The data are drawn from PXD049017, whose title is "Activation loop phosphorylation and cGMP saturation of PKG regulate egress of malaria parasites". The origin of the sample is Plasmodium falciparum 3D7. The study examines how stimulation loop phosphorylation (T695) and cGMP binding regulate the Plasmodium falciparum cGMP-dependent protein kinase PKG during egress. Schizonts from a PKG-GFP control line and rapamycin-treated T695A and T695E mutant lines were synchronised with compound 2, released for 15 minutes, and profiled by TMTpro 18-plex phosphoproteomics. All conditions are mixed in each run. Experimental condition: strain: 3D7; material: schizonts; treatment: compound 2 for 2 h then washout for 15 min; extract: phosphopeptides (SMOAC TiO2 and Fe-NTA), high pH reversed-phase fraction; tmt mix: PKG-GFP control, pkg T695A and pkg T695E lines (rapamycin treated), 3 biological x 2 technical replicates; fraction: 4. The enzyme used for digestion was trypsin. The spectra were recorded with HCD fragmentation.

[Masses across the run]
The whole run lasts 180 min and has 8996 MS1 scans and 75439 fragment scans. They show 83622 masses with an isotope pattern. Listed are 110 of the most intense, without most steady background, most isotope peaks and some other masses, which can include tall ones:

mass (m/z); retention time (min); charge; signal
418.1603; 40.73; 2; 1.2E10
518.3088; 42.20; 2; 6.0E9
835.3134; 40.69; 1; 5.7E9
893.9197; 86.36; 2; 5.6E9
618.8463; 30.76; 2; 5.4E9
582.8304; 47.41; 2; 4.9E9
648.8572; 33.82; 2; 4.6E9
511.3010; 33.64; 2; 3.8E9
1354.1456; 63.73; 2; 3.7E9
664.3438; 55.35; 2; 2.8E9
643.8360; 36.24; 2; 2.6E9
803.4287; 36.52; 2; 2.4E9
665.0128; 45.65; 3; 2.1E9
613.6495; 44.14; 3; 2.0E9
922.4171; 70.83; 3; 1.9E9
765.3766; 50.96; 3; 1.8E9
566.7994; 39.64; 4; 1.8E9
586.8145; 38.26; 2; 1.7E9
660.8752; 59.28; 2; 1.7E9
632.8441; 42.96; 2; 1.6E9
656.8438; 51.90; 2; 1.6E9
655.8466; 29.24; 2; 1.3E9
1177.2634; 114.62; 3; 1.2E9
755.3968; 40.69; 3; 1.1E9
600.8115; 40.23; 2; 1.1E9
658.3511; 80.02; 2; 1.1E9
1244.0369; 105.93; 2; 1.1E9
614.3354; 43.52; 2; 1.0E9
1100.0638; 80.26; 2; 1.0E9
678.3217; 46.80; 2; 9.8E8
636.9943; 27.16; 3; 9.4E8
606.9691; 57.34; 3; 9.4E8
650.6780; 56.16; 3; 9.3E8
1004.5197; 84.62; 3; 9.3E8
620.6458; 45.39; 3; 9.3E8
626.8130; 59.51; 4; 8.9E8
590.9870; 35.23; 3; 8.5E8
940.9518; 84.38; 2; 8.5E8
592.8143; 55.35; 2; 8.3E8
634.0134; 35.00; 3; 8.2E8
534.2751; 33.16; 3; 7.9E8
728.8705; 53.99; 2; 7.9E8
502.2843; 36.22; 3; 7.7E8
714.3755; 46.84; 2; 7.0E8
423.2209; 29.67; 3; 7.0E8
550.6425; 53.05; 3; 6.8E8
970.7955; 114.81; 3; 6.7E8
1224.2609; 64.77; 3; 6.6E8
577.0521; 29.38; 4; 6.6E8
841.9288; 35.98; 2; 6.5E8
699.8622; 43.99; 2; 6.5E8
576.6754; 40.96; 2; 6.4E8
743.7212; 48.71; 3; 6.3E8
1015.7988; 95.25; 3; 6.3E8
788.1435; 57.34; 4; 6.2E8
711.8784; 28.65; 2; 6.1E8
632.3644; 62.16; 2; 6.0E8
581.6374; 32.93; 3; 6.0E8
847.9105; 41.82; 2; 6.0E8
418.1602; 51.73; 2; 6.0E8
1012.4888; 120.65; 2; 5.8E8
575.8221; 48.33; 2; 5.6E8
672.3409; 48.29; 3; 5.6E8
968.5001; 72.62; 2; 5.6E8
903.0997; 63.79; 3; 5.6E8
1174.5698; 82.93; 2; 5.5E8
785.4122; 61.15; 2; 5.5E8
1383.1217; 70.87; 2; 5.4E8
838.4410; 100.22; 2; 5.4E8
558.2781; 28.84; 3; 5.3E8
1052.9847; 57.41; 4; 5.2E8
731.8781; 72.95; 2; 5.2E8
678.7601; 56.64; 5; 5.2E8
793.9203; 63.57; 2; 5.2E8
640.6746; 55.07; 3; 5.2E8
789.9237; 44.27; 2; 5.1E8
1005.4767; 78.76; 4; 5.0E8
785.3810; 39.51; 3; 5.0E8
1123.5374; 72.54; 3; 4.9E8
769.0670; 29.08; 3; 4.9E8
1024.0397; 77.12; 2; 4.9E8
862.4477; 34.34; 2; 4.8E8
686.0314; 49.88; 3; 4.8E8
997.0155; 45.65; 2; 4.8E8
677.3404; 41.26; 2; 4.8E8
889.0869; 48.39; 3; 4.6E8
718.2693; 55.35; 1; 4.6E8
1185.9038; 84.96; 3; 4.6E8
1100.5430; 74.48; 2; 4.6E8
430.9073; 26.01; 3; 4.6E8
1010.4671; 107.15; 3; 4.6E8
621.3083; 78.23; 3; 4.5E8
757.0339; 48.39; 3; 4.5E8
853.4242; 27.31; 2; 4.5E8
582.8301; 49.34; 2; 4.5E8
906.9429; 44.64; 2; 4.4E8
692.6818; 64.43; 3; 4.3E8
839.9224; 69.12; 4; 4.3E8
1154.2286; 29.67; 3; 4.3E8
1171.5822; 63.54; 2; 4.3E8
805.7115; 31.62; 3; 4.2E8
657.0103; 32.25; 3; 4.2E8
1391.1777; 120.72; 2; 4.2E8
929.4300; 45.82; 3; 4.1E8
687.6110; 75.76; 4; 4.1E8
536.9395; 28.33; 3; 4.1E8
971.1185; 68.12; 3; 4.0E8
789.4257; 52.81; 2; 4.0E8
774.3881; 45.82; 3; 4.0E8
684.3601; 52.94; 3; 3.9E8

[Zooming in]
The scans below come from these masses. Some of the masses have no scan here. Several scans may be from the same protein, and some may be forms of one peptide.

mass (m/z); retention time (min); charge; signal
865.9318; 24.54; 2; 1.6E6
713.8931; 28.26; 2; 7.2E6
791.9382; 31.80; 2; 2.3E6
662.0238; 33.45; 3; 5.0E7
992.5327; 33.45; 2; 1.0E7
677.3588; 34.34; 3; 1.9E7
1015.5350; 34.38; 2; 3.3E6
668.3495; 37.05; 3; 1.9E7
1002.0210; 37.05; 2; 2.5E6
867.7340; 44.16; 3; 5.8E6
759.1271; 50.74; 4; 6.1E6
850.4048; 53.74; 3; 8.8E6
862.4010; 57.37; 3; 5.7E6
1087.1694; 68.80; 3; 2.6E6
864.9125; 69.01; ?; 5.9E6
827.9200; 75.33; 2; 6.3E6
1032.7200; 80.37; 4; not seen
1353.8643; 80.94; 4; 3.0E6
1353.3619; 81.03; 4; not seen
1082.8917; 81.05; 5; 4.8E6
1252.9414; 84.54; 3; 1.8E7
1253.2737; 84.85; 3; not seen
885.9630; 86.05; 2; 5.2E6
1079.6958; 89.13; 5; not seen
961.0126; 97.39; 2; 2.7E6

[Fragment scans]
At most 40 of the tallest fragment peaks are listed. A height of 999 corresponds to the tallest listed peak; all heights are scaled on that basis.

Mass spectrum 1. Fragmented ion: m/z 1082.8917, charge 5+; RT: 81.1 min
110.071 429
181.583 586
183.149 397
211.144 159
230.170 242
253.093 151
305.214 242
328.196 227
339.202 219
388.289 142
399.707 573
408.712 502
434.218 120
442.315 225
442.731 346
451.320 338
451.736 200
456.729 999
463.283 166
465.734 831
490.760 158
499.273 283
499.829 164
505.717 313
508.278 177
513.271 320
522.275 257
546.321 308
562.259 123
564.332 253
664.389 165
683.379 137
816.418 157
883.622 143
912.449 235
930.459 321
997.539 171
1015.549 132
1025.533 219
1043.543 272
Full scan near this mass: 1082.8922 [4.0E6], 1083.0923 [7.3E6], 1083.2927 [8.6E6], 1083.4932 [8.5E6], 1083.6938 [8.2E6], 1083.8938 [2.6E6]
Ions assigned: 451.320 -> y1, 883.622 -> y2, 442.315 -> y2++, 499.829 -> y3++, 664.389 -> y6++, 463.283 -> b2, 564.332 -> b3, 816.418 -> b5, 408.712 -> b5++, 930.459 -> b6, 465.734 -> b6++, 1043.543 -> b7, 522.275 -> b7++, 546.321 -> b3-H2O, 683.379 -> b4-H2O, 399.707 -> b5-H2O++, 912.449 -> b6-H2O, 456.729 -> b6-H2O++, 1025.533 -> b7-H2O, 513.271 -> b7-H2O++, 1015.549 -> a7, 183.149 -> internal IP-CO, 211.144 -> internal IP, 253.093 -> internal HD, 339.202 -> internal PIQ, 110.071 -> immonium H, 305.214 -> cleaved tag
Proposed peptide: [TMTpro]-SATHDNIPIQS[Phospho]NDQENYDIDDDIHDNDINDM[Oxidation]DDVDDK[TMTpro]K[TMTpro]
Match confidence: toss-up, 50%
Competing matches: [TMTpro]-SATHDNIPIQSNDQENY[Phospho]DIDDDIHDNDINDM[Oxidation]DDVDDK[TMTpro]K[TMTpro] (long shot, 5%); something else (toss-up, 45%)
Positional isomers that this scan does not fully resolve.
Protein: CCR4-NOT transcription complex subunit 4, putative (PF3D7_1235300, Q8I569), if the peptide is right

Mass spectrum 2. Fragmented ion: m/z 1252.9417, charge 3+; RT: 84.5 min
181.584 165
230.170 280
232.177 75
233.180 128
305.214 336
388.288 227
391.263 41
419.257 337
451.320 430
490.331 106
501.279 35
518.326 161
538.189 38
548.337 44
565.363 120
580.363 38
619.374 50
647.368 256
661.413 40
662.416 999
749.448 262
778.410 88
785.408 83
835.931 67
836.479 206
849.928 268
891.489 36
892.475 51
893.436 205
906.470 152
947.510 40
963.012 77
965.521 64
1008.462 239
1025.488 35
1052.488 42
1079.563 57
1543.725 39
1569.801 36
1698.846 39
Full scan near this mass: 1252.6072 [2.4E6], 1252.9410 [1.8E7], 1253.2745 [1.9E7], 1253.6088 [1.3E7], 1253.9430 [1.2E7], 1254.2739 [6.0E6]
Ions assigned: 451.320 -> y1, 565.363 -> y2, 662.416 -> y3, 749.448 -> y4, 836.479 -> y5, 965.521 -> y6, 1079.563 -> y7, 419.257 -> b1, 518.326 -> b2, 647.368 -> b3, 778.410 -> b4, 893.436 -> b5, 1008.462 -> b6, 1569.801 -> b8, 785.408 -> b8++, 1698.846 -> b9, 849.928 -> b9++, 906.470 -> b10++, 963.012 -> b11++, 548.337 -> y2-NH3, 947.510 -> y6-H2O, 391.263 -> a1, 490.331 -> a2, 619.374 -> a3, 305.214 -> cleaved tag
Proposed peptide: [TMTpro]-NVEMDDK[TMTpro]EELITNEQS[Phospho]NNESSPNK[TMTpro]
Match confidence: likely, 75%
Competing matches: [TMTpro]-NVEMDDK[TMTpro]EELIT[Phospho]NEQSNNESSPNK[TMTpro] (long shot, 25%)
Positional isomers that this scan does not fully resolve.
Protein: NYN domain-containing protein, putative (PF3D7_0406500, C0H491)

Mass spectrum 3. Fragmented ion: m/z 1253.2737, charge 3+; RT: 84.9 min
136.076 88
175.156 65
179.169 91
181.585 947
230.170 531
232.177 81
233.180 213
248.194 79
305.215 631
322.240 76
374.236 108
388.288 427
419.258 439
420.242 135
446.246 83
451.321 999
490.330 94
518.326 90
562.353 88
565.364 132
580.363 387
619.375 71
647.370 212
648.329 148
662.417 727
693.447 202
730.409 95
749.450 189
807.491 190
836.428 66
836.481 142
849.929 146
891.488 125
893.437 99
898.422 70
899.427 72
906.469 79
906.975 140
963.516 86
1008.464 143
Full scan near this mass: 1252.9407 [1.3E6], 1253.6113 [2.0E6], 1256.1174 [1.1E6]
Ions assigned: 451.321 -> y1, 565.364 -> y2, 662.417 -> y3, 749.450 -> y4, 836.481 -> y5, 419.258 -> b1, 518.326 -> b2, 647.370 -> b3, 893.437 -> b5, 1008.464 -> b6, 849.929 -> b9++, 906.469 -> b10++, 490.330 -> a2, 619.375 -> a3, 562.353 -> internal K[TMTpro]E, 305.215 -> cleaved tag, 906.975 -> b10++ isotope
Proposed peptide: [TMTpro]-NVEMDDK[TMTpro]EELITNEQS[Phospho]NNESSPNK[TMTpro] via the M+1 peak
Match confidence: likely, 70%
Competing matches: [TMTpro]-NVEMDDK[TMTpro]EELIT[Phospho]NEQSNNESSPNK[TMTpro] via the M+1 peak (long shot, 20%)
Positional isomers that this scan does not fully resolve.
Protein: NYN domain-containing protein, putative (PF3D7_0406500, C0H491)

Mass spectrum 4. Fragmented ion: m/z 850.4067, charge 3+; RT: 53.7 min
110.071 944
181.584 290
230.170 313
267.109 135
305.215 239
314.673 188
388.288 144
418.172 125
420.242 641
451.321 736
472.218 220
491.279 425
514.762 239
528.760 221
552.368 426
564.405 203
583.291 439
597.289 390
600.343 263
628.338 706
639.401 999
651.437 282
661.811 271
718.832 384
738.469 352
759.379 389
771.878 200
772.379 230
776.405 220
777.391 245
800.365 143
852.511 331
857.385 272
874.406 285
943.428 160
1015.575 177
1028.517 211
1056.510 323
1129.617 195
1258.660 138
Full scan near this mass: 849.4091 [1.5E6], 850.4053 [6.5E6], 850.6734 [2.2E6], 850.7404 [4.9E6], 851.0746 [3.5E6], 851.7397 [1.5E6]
Ions assigned: nothing assigned
Proposed peptide: unknown

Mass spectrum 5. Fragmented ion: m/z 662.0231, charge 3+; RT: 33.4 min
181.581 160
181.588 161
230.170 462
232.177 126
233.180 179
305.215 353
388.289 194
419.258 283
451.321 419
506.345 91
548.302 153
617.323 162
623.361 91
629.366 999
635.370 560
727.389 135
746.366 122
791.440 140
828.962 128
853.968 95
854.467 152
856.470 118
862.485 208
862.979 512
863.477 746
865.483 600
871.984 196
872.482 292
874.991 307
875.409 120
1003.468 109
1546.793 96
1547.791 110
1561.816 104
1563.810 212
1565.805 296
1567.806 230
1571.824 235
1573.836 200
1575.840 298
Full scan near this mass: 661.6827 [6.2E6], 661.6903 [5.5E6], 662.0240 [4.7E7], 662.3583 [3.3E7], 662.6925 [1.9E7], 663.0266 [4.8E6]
Ions assigned: 451.321 -> y1, 506.345 -> y3++, 1565.805 -> y7, 419.258 -> b1, 548.302 -> b2, 1547.791 -> y7-H2O, 617.323 -> b3-H3PO4, 746.366 -> b4-H3PO4, 875.409 -> b5-H3PO4, 1003.468 -> b6-H3PO4, 629.366 -> p-H3PO4+++, 305.215 -> cleaved tag
Proposed peptide: [TMTpro]-NES[Phospho]EEQK[TMTpro]K[TMTpro]
Match confidence: near certain, 99%
Protein: CCR4-NOT transcription complex subunit 4, putative (PF3D7_1235300, Q8I569)

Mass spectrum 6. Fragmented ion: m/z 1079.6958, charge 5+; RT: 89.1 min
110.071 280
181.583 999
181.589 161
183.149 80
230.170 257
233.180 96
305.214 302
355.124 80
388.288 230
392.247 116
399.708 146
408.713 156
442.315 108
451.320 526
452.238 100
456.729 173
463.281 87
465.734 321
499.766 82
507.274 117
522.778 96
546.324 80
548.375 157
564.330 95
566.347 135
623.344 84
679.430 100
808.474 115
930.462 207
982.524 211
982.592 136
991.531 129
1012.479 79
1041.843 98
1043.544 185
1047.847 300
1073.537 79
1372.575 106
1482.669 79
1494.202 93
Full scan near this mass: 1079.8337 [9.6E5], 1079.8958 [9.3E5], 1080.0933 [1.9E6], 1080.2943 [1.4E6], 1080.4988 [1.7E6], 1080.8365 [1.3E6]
Ions assigned: 451.320 -> y1, 442.315 -> y2++, 392.247 -> b1, 463.281 -> b2, 564.330 -> b3, 408.713 -> b5++, 930.462 -> b6, 465.734 -> b6++, 1043.544 -> b7, 546.324 -> b3-H2O, 399.708 -> b5-H2O++, 456.729 -> b6-H2O++, 110.071 -> immonium H, 305.214 -> cleaved tag
Proposed peptide: [TMTpro]-SATHDNIPIQS[Phospho]NDQENYDIDDDIHDNDINDMDDVDDK[TMTpro]K[TMTpro]
Match confidence: toss-up, 45%
Competing matches: [TMTpro]-SATHDNIPIQSNDQENY[Phospho]DIDDDIHDNDINDMDDVDDK[TMTpro]K[TMTpro] (long shot, 15%); something else (toss-up, 40%)
Positional isomers that this scan does not fully resolve.
Protein: CCR4-NOT transcription complex subunit 4, putative (PF3D7_1235300, Q8I569), if the peptide is right

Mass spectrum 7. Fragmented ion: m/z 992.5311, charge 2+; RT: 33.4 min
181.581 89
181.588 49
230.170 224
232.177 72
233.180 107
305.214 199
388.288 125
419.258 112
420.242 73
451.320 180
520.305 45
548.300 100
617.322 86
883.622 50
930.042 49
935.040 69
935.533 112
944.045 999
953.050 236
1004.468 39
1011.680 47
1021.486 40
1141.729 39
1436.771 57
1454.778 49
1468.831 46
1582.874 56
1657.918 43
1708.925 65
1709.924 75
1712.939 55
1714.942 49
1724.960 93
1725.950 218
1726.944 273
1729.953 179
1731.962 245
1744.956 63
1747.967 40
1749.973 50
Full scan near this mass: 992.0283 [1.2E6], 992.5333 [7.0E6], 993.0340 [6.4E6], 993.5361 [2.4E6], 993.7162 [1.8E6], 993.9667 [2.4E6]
Same neutral mass as scan 5, at another charge and at about the same time. Recurring here: that scan's b1, b2 and y1.
Ions assigned: 451.320 -> y1, 883.622 -> y2, 1011.680 -> y3, 1436.771 -> y6, 419.258 -> b1, 548.300 -> b2, 617.322 -> b3-H3PO4, 520.305 -> a2, 305.214 -> cleaved tag
Proposed peptide: [TMTpro]-NES[Phospho]EEQK[TMTpro]K[TMTpro]
Match confidence: very likely, 90%
Protein: CCR4-NOT transcription complex subunit 4, putative (PF3D7_1235300, Q8I569)

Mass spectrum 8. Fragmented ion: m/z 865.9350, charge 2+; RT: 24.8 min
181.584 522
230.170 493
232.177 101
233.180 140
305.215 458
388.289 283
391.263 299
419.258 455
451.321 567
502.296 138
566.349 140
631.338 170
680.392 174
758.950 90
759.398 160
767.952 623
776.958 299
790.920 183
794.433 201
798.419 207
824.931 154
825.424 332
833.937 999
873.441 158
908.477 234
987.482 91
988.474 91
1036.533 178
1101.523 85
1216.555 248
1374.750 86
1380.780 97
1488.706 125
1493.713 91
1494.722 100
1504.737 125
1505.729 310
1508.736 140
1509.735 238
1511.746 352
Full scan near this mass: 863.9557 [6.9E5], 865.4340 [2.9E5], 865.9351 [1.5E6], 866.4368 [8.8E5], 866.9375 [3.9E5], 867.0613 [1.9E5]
Ions assigned: 451.321 -> y1, 566.349 -> y2, 680.392 -> y3, 794.433 -> y4, 908.477 -> y5, 1036.533 -> y6, 419.258 -> b1, 502.296 -> b2-CH4SO, 631.338 -> b3-CH4SO, 759.398 -> b4-CH4SO, 873.441 -> b5-CH4SO, 987.482 -> b6-CH4SO, 1101.523 -> b7-CH4SO, 1216.555 -> b8-CH4SO, 391.263 -> a1, 833.937 -> p-CH4SO++, 305.215 -> cleaved tag
Proposed peptide: [TMTpro]-NM[Oxidation]EQNNNDK[TMTpro]
Match confidence: near certain, 99%
Protein: CCR4-NOT transcription complex subunit 4, putative (PF3D7_1235300, Q8I569)

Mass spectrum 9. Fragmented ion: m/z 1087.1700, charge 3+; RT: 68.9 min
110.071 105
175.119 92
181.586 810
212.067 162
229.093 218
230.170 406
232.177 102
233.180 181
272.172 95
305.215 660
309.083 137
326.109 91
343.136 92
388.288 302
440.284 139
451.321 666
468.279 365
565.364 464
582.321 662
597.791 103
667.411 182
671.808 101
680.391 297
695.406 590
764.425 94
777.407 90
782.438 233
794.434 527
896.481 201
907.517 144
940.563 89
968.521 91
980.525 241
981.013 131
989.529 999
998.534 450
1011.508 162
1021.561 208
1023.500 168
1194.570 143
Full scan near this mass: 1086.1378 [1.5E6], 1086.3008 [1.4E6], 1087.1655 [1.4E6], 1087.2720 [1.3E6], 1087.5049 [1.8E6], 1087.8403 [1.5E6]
Ions assigned: 451.321 -> y1, 565.364 -> y2, 680.391 -> y3, 794.434 -> y4, 907.517 -> y5, 1021.561 -> y6, 468.279 -> b1, 582.321 -> b2, 695.406 -> b3, 782.438 -> b4, 896.481 -> b5, 1011.508 -> b6, 777.407 -> y4-NH3, 764.425 -> b4-H2O, 1194.570 -> b8-H3PO4, 440.284 -> a1, 667.411 -> a3, 229.093 -> internal NN, 343.136 -> internal NNN, 305.215 -> cleaved tag
Proposed peptide: [TMTpro]-YNISNDS[Phospho]NM[Oxidation]IQTNNNNNINDNK[TMTpro] via the M+1 peak
Match confidence: likely, 70%
Competing matches: [TMTpro]-YNISNDS[Phospho]NM[Oxidation]IQTNN[Deamidated]NNNINDNK[TMTpro] (long shot, 5%); [TMTpro]-YNISNDS[Phospho]NM[Oxidation]IQTNNNN[Deamidated]NINDNK[TMTpro] (long shot, 5%); [TMTpro]-YNISNDS[Phospho]NM[Oxidation]IQTN[Deamidated]NNNNINDNK[TMTpro] (long shot, 5%)
The extra dalton could be deamidation or an isotope peak.
Protein: Branchpoint-bridging protein (PF3D7_0623600, C6KT72)

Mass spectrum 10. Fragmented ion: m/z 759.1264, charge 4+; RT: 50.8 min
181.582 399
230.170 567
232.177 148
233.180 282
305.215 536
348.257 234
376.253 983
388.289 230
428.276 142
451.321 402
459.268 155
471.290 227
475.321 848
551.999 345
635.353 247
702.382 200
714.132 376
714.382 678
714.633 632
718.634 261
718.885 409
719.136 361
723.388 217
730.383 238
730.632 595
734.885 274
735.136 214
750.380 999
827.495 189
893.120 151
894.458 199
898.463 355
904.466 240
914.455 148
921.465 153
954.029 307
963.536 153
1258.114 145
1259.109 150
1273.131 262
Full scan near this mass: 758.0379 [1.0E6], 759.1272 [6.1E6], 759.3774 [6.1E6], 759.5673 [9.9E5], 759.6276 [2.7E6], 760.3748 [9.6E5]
Ions assigned: 451.321 -> y1, 428.276 -> y5+++, 471.290 -> y6+++, 827.495 -> y8++, 551.999 -> y8+++, 376.253 -> b1, 475.321 -> b2, 635.353 -> b3, 750.380 -> b4, 348.257 -> a1, 305.215 -> cleaved tag
Proposed peptide: [TMTpro]-AVC[Carbamidomethyl]DM[Oxidation]NS[Phospho]SDIEERNEK[TMTpro]K[TMTpro]
Match confidence: toss-up, 60%
Competing matches: [TMTpro]-AVC[Carbamidomethyl]DM[Oxidation]NSS[Phospho]DIEERNEK[TMTpro]K[TMTpro] (toss-up, 40%)
Positional isomers that this scan does not fully resolve.
Protein: CCR4-NOT transcription complex subunit 4, putative (PF3D7_1235300, Q8I569)

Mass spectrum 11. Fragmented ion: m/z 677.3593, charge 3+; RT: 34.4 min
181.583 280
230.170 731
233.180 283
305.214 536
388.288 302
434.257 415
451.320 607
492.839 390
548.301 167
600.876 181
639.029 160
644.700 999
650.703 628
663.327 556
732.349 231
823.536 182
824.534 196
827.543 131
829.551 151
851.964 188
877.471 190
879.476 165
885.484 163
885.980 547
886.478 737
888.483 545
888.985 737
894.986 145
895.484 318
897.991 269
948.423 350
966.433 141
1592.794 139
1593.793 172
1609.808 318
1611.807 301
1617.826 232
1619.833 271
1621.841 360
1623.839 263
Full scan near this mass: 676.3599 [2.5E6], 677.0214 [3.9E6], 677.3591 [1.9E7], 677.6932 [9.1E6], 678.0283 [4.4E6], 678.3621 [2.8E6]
Ions assigned: 451.320 -> y1, 492.839 -> y3++, 600.876 -> y5++, 434.257 -> b1, 548.301 -> b2, 663.327 -> b3, 732.349 -> b4-H3PO4, 948.423 -> b6-H3PO4, 644.700 -> p-H3PO4+++, 305.214 -> cleaved tag
Proposed peptide: [TMTpro]-ENDS[Phospho]TDTK[TMTpro]K[TMTpro]
Match confidence: very likely, 95%
Protein: CCR4-NOT transcription complex subunit 4, putative (PF3D7_1235300, Q8I569)

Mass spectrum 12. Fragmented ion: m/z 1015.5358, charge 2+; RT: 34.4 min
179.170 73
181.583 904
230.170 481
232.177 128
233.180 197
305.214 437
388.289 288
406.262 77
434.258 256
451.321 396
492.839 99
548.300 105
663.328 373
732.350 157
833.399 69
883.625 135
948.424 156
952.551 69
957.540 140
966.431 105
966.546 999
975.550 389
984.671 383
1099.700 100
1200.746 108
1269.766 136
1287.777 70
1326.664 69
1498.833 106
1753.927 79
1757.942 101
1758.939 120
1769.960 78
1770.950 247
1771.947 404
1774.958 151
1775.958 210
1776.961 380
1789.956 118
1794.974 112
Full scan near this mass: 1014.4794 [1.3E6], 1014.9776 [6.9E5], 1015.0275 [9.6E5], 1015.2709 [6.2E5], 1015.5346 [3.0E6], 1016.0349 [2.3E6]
Same neutral mass as scan 11, at another charge and at about the same time. Shared peaks include scan 11's b1, b2, b3 and y1.
Ions assigned: 451.321 -> y1, 883.625 -> y2, 984.671 -> y3, 1099.700 -> y4, 1200.746 -> y5, 434.258 -> b1, 548.300 -> b2, 663.328 -> b3, 1269.766 -> y6-H3PO4, 1498.833 -> y8-H3PO4, 732.350 -> b4-H3PO4, 833.399 -> b5-H3PO4, 948.424 -> b6-H3PO4, 406.262 -> a1, 966.546 -> p-H3PO4++, 305.214 -> cleaved tag
Proposed peptide: [TMTpro]-ENDS[Phospho]TDTK[TMTpro]K[TMTpro]
Match confidence: very likely, 95%
Protein: CCR4-NOT transcription complex subunit 4, putative (PF3D7_1235300, Q8I569)

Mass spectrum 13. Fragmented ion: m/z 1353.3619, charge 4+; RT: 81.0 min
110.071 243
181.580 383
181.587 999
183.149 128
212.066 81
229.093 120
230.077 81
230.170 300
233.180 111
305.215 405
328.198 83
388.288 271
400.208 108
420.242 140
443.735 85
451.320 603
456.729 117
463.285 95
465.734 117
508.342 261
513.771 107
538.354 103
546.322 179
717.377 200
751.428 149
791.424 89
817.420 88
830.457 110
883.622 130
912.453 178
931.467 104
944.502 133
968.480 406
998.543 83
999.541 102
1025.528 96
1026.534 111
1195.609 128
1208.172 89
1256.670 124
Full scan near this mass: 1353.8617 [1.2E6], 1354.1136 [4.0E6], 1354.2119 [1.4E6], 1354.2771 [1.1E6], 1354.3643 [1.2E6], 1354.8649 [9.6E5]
Ions assigned: 451.320 -> y1, 883.622 -> y2, 463.285 -> b2, 546.322 -> b3-H3PO4, 912.453 -> b6-H3PO4, 456.729 -> b6-H3PO4++, 1025.528 -> b7-H3PO4, 110.071 -> immonium H, 305.215 -> cleaved tag, 1026.534 -> b7-H3PO4 isotope
Proposed peptide: [TMTpro]-SAT[Phospho]HDNIPIQSNDQENYDIDDDIHDNDINDM[Oxidation]DDVDDK[TMTpro]K[TMTpro]
Match confidence: toss-up, 55%
Competing matches: something else (toss-up, 45%)
Protein: CCR4-NOT transcription complex subunit 4, putative (PF3D7_1235300, Q8I569), if the peptide is right

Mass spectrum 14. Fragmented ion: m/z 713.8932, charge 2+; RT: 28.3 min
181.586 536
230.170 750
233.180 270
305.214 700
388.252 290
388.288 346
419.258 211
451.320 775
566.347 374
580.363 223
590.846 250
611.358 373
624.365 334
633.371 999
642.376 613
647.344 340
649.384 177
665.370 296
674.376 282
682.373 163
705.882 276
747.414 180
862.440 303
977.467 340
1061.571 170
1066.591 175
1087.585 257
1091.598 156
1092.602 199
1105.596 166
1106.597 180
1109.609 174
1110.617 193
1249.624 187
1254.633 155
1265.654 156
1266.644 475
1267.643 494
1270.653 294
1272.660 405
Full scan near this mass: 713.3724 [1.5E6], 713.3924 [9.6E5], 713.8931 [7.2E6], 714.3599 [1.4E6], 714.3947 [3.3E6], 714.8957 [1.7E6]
Ions assigned: 451.320 -> y1, 566.347 -> y2, 419.258 -> b1, 647.344 -> b3, 305.214 -> cleaved tag
Proposed peptide: [TMTpro]-NNNVDDK[TMTpro]
Match confidence: very likely, 90%
Protein: CCR4-NOT transcription complex subunit 4, putative (PF3D7_1235300, Q8I569)

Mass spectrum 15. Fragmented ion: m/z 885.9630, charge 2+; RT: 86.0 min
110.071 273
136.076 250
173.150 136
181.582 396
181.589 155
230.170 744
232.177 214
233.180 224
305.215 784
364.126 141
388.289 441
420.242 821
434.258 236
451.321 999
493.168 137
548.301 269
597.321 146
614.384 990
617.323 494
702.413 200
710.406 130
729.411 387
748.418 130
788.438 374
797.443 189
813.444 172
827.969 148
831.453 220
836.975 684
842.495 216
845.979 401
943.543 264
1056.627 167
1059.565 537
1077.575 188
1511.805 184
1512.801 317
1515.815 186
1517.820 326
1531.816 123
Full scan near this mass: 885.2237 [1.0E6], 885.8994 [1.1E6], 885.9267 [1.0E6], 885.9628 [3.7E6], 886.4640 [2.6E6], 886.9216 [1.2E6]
Ions assigned: 451.321 -> y1, 614.384 -> y2, 729.411 -> y3, 842.495 -> y4, 943.543 -> y5, 1056.627 -> y6, 420.242 -> b1, 548.301 -> b2, 617.323 -> b3-H3PO4, 831.453 -> b5-H3PO4, 1059.565 -> b7-H3PO4, 836.975 -> p-H3PO4++, 136.076 -> immonium Y, 305.215 -> cleaved tag
Proposed peptide: [TMTpro]-DQS[Phospho]LTLDYK[TMTpro]
Match confidence: near certain, 99%
Protein: NYN domain-containing protein, putative (PF3D7_0406500, C0H491)

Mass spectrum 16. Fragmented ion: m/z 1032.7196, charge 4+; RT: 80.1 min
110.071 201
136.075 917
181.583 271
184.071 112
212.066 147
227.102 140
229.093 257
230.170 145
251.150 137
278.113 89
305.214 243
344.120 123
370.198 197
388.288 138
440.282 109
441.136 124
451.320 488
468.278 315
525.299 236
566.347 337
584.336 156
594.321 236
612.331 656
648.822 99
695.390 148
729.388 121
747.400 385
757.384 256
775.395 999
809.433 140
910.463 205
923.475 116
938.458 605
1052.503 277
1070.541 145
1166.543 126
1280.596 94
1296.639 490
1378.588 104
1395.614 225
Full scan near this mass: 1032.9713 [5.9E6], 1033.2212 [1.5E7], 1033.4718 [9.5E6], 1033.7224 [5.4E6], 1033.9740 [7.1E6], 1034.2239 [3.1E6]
Ions assigned: nothing assigned
Proposed peptide: unknown

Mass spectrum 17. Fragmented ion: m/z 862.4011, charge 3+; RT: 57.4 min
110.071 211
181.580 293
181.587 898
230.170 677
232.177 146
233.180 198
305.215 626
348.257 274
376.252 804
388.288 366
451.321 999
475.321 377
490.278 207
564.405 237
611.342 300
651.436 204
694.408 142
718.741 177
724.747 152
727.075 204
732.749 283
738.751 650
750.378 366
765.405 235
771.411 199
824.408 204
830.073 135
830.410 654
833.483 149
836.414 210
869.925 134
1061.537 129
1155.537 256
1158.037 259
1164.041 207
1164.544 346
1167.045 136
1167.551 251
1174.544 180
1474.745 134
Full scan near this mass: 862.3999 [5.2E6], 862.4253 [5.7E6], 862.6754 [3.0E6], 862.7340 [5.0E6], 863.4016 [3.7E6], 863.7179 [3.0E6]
Ions assigned: 451.321 -> y1, 694.408 -> y3, 490.278 -> y5++, 611.342 -> y7++, 376.252 -> b1, 475.321 -> b2, 750.378 -> b4, 833.483 -> y4-NH3, 348.257 -> a1, 305.215 -> cleaved tag
Proposed peptide: [TMTpro]-AVC[Carbamidomethyl]DMNS[Phospho]SDIEERNEK[TMTpro]
Match confidence: toss-up, 55%
Competing matches: [TMTpro]-AVC[Carbamidomethyl]DMNSS[Phospho]DIEERNEK[TMTpro] (long shot, 35%)
Positional isomers that this scan does not fully resolve.
Protein: CCR4-NOT transcription complex subunit 4, putative (PF3D7_1235300, Q8I569)

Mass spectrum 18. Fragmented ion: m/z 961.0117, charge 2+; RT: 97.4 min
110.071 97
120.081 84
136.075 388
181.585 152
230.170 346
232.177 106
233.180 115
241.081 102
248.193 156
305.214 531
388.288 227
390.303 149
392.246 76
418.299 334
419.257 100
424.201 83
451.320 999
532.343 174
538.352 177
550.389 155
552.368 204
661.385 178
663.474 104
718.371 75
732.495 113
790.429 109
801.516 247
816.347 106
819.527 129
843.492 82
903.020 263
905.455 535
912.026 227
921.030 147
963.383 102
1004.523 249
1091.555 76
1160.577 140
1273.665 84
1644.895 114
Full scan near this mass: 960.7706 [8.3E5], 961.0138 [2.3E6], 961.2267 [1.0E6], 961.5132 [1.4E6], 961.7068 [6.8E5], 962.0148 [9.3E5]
Ions assigned: 451.320 -> y1, 550.389 -> y2, 663.474 -> y3, 418.299 -> b1, 532.343 -> b2, 661.385 -> b3, 790.429 -> b4, 905.455 -> b5, 1004.523 -> b6, 1091.555 -> b7, 732.495 -> y4-H3PO4, 819.527 -> y5-H3PO4, 1160.577 -> b8-H3PO4, 1273.665 -> b9-H3PO4, 390.303 -> a1, 912.026 -> p-H3PO4++, 305.214 -> cleaved tag
Proposed peptide: [TMTpro]-LNEEDVSS[Phospho]LVK[TMTpro]
Match confidence: near certain, 99%
Protein: CCR4-NOT transcription complex subunit 4, putative (PF3D7_1235300, Q8I569)

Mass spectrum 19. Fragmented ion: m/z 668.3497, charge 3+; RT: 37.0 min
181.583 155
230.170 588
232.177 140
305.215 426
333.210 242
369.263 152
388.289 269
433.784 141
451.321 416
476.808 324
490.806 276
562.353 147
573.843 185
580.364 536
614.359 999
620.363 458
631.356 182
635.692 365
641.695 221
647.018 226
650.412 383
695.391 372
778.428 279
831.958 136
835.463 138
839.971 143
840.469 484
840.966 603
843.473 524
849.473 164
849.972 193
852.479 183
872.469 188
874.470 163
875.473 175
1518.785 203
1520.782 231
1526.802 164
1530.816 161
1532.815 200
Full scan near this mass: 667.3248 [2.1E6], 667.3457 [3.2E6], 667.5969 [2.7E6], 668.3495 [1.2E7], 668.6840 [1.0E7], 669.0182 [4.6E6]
Ions assigned: 451.321 -> y1, 580.364 -> y2, 695.391 -> y3, 369.263 -> b1++, 433.784 -> b2++, 490.806 -> b3++, 562.353 -> y2-H2O, 778.428 -> y4-H3PO4, 635.692 -> p-H3PO4+++, 647.018 -> p-CH4SO+++, 305.215 -> cleaved tag
Proposed peptide: [TMTpro]-K[TMTpro]ENM[Oxidation]T[Phospho]DEK[TMTpro]
Match confidence: near certain, 99%
Protein: NYN domain-containing protein, putative (PF3D7_0406500, C0H491)

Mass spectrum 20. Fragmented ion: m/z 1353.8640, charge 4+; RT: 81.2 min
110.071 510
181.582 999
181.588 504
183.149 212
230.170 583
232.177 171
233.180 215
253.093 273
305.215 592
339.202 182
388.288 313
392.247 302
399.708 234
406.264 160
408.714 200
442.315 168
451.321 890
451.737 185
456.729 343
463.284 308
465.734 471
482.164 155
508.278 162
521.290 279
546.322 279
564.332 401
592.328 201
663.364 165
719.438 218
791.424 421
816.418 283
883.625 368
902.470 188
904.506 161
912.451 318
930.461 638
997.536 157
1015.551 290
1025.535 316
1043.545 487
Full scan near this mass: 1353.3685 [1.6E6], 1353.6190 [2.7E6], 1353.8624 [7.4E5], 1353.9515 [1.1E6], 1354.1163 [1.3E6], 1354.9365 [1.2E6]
Ions assigned: 451.321 -> y1, 883.625 -> y2, 442.315 -> y2++, 392.247 -> b1, 463.284 -> b2, 564.332 -> b3, 816.418 -> b5, 408.714 -> b5++, 930.461 -> b6, 465.734 -> b6++, 1043.545 -> b7, 546.322 -> b3-H2O, 399.708 -> b5-H2O++, 912.451 -> b6-H2O, 456.729 -> b6-H2O++, 1025.535 -> b7-H2O, 902.470 -> a6, 1015.551 -> a7, 253.093 -> internal HD, 339.202 -> internal PIQ, 482.164 -> internal HDND, 663.364 -> internal DDK[TMTpro], 110.071 -> immonium H, 305.215 -> cleaved tag
Proposed peptide: [TMTpro]-SATHDNIPIQS[Phospho]NDQENYDIDDDIHDNDINDM[Oxidation]DDVDDK[TMTpro]K[TMTpro] via the M+2 peak
Match confidence: toss-up, 40%
Competing matches: something else (toss-up, 60%)
Protein: CCR4-NOT transcription complex subunit 4, putative (PF3D7_1235300, Q8I569), if the peptide is right

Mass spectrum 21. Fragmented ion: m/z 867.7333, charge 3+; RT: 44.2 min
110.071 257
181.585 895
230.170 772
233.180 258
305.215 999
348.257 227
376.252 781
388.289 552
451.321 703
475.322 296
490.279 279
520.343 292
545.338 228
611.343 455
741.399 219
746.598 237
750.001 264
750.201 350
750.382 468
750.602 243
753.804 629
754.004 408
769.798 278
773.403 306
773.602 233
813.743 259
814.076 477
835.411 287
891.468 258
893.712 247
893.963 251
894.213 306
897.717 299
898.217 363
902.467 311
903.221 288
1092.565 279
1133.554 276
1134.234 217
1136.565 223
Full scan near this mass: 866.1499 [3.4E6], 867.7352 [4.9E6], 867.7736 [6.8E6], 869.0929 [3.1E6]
Ions assigned: 451.321 -> y1, 490.279 -> y5++, 611.343 -> y7++, 376.252 -> b1, 475.322 -> b2, 750.382 -> b4, 348.257 -> a1, 305.215 -> cleaved tag
Proposed peptide: [TMTpro]-AVC[Carbamidomethyl]DM[Oxidation]NS[Phospho]SDIEERNEK[TMTpro]
Match confidence: toss-up, 55%
Competing matches: [TMTpro]-AVC[Carbamidomethyl]DM[Oxidation]NSS[Phospho]DIEERNEK[TMTpro] (long shot, 35%)
Positional isomers that this scan does not fully resolve.
Protein: CCR4-NOT transcription complex subunit 4, putative (PF3D7_1235300, Q8I569)

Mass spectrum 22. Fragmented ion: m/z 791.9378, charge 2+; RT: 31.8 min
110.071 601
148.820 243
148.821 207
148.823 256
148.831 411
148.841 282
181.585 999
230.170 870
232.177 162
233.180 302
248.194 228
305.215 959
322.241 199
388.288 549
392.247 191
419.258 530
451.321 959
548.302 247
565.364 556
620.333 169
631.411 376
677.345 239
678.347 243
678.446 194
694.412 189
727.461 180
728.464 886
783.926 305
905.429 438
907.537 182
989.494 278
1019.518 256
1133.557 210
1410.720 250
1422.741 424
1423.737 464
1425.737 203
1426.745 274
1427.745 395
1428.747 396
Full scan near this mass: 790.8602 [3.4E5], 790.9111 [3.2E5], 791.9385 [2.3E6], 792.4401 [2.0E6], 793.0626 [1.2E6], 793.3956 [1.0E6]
Ions assigned: 451.321 -> y1, 565.364 -> y2, 678.446 -> y3, 419.258 -> b1, 548.302 -> b2, 677.345 -> b3, 905.429 -> b5, 305.215 -> cleaved tag
Proposed peptide: [TMTpro]-NEENNLNK[TMTpro]
Match confidence: likely, 75%
Competing matches: [TMTpro]-NEENNINK[TMTpro] (long shot, 10%); something else (long shot, 15%)
These differ only by I and L, which have the same mass.
Protein: CCR4-NOT transcription complex subunit 4, putative (PF3D7_1235300, Q8I569)

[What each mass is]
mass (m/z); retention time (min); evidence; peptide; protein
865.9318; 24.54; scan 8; [TMTpro]-NM[Oxidation]EQNNNDK[TMTpro]; CCR4-NOT transcription complex subunit 4, putative (Q8I569)
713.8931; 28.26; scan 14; [TMTpro]-NNNVDDK[TMTpro]; CCR4-NOT transcription complex subunit 4, putative (Q8I569)
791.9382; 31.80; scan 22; [TMTpro]-NEENNLNK[TMTpro] (I or L uncertain); CCR4-NOT transcription complex subunit 4, putative (Q8I569)
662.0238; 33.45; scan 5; [TMTpro]-NES[Phospho]EEQK[TMTpro]K[TMTpro]; CCR4-NOT transcription complex subunit 4, putative (Q8I569)
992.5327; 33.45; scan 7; [TMTpro]-NES[Phospho]EEQK[TMTpro]K[TMTpro]; CCR4-NOT transcription complex subunit 4, putative (Q8I569)
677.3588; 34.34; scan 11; [TMTpro]-ENDS[Phospho]TDTK[TMTpro]K[TMTpro]; CCR4-NOT transcription complex subunit 4, putative (Q8I569)
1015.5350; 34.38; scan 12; [TMTpro]-ENDS[Phospho]TDTK[TMTpro]K[TMTpro]; CCR4-NOT transcription complex subunit 4, putative (Q8I569)
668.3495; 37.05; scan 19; [TMTpro]-K[TMTpro]ENM[Oxidation]T[Phospho]DEK[TMTpro]; NYN domain-containing protein, putative (C0H491)
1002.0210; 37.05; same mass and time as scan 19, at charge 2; [TMTpro]-K[TMTpro]ENM[Oxidation]T[Phospho]DEK[TMTpro]; NYN domain-containing protein, putative (C0H491)
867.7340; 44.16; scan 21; [TMTpro]-AVC[Carbamidomethyl]DM[Oxidation]NS[Phospho]SDIEERNEK[TMTpro] (site uncertain); CCR4-NOT transcription complex subunit 4, putative (Q8I569)
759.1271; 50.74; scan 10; [TMTpro]-AVC[Carbamidomethyl]DM[Oxidation]NS[Phospho]SDIEERNEK[TMTpro]K[TMTpro] (site uncertain); CCR4-NOT transcription complex subunit 4, putative (Q8I569)
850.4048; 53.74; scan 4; unlabelled; -
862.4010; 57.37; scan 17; [TMTpro]-AVC[Carbamidomethyl]DMNS[Phospho]SDIEERNEK[TMTpro] (site uncertain); CCR4-NOT transcription complex subunit 4, putative (Q8I569)
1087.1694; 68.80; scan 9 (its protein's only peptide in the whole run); [TMTpro]-YNISNDS[Phospho]NM[Oxidation]IQTNNNNNINDNK[TMTpro] via the M+1 peak (uncertain); Branchpoint-bridging protein (C6KT72) (rests on one peptide)
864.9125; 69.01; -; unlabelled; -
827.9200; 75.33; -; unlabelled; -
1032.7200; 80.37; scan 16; unlabelled; -
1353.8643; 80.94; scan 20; [TMTpro]-SATHDNIPIQS[Phospho]NDQENYDIDDDIHDNDINDM[Oxidation]DDVDDK[TMTpro]K[TMTpro] via the M+2 peak (only a guess); CCR4-NOT transcription complex subunit 4, putative (Q8I569), if the peptide is right
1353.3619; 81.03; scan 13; [TMTpro]-SAT[Phospho]HDNIPIQSNDQENYDIDDDIHDNDINDM[Oxidation]DDVDDK[TMTpro]K[TMTpro] (uncertain); CCR4-NOT transcription complex subunit 4, putative (Q8I569), if the peptide is right
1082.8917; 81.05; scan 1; [TMTpro]-SATHDNIPIQS[Phospho]NDQENYDIDDDIHDNDINDM[Oxidation]DDVDDK[TMTpro]K[TMTpro] (uncertain); CCR4-NOT transcription complex subunit 4, putative (Q8I569), if the peptide is right
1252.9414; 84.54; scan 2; [TMTpro]-NVEMDDK[TMTpro]EELITNEQS[Phospho]NNESSPNK[TMTpro] (site uncertain); NYN domain-containing protein, putative (C0H491)
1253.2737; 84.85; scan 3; [TMTpro]-NVEMDDK[TMTpro]EELITNEQS[Phospho]NNESSPNK[TMTpro] via the M+1 peak (site uncertain); NYN domain-containing protein, putative (C0H491)
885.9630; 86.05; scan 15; [TMTpro]-DQS[Phospho]LTLDYK[TMTpro]; NYN domain-containing protein, putative (C0H491)
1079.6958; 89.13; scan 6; [TMTpro]-SATHDNIPIQS[Phospho]NDQENYDIDDDIHDNDINDMDDVDDK[TMTpro]K[TMTpro] (only a guess); CCR4-NOT transcription complex subunit 4, putative (Q8I569), if the peptide is right
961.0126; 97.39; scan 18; [TMTpro]-LNEEDVSS[Phospho]LVK[TMTpro]; CCR4-NOT transcription complex subunit 4, putative (Q8I569)

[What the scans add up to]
- Scans 2, 3, 15 and 19: 3 peptides of NYN domain-containing protein, putative (PF3D7_0406500, C0H491). These scans cover residues 2502-2509, 2514-2522 and 2603-2626 of its 3211 residues.
- Scans 5, 7, 8, 10, 11, 12, 14, 17, 18, 21 and 22: 8 peptides of CCR4-NOT transcription complex subunit 4, putative (PF3D7_1235300, Q8I569). These scans cover residues 67-83, 108-116, 502-512, 836-852, 1099-1106 and 1499-1505 of its 1662 residues. Scans 1, 6, 13 and 20 may belong here too.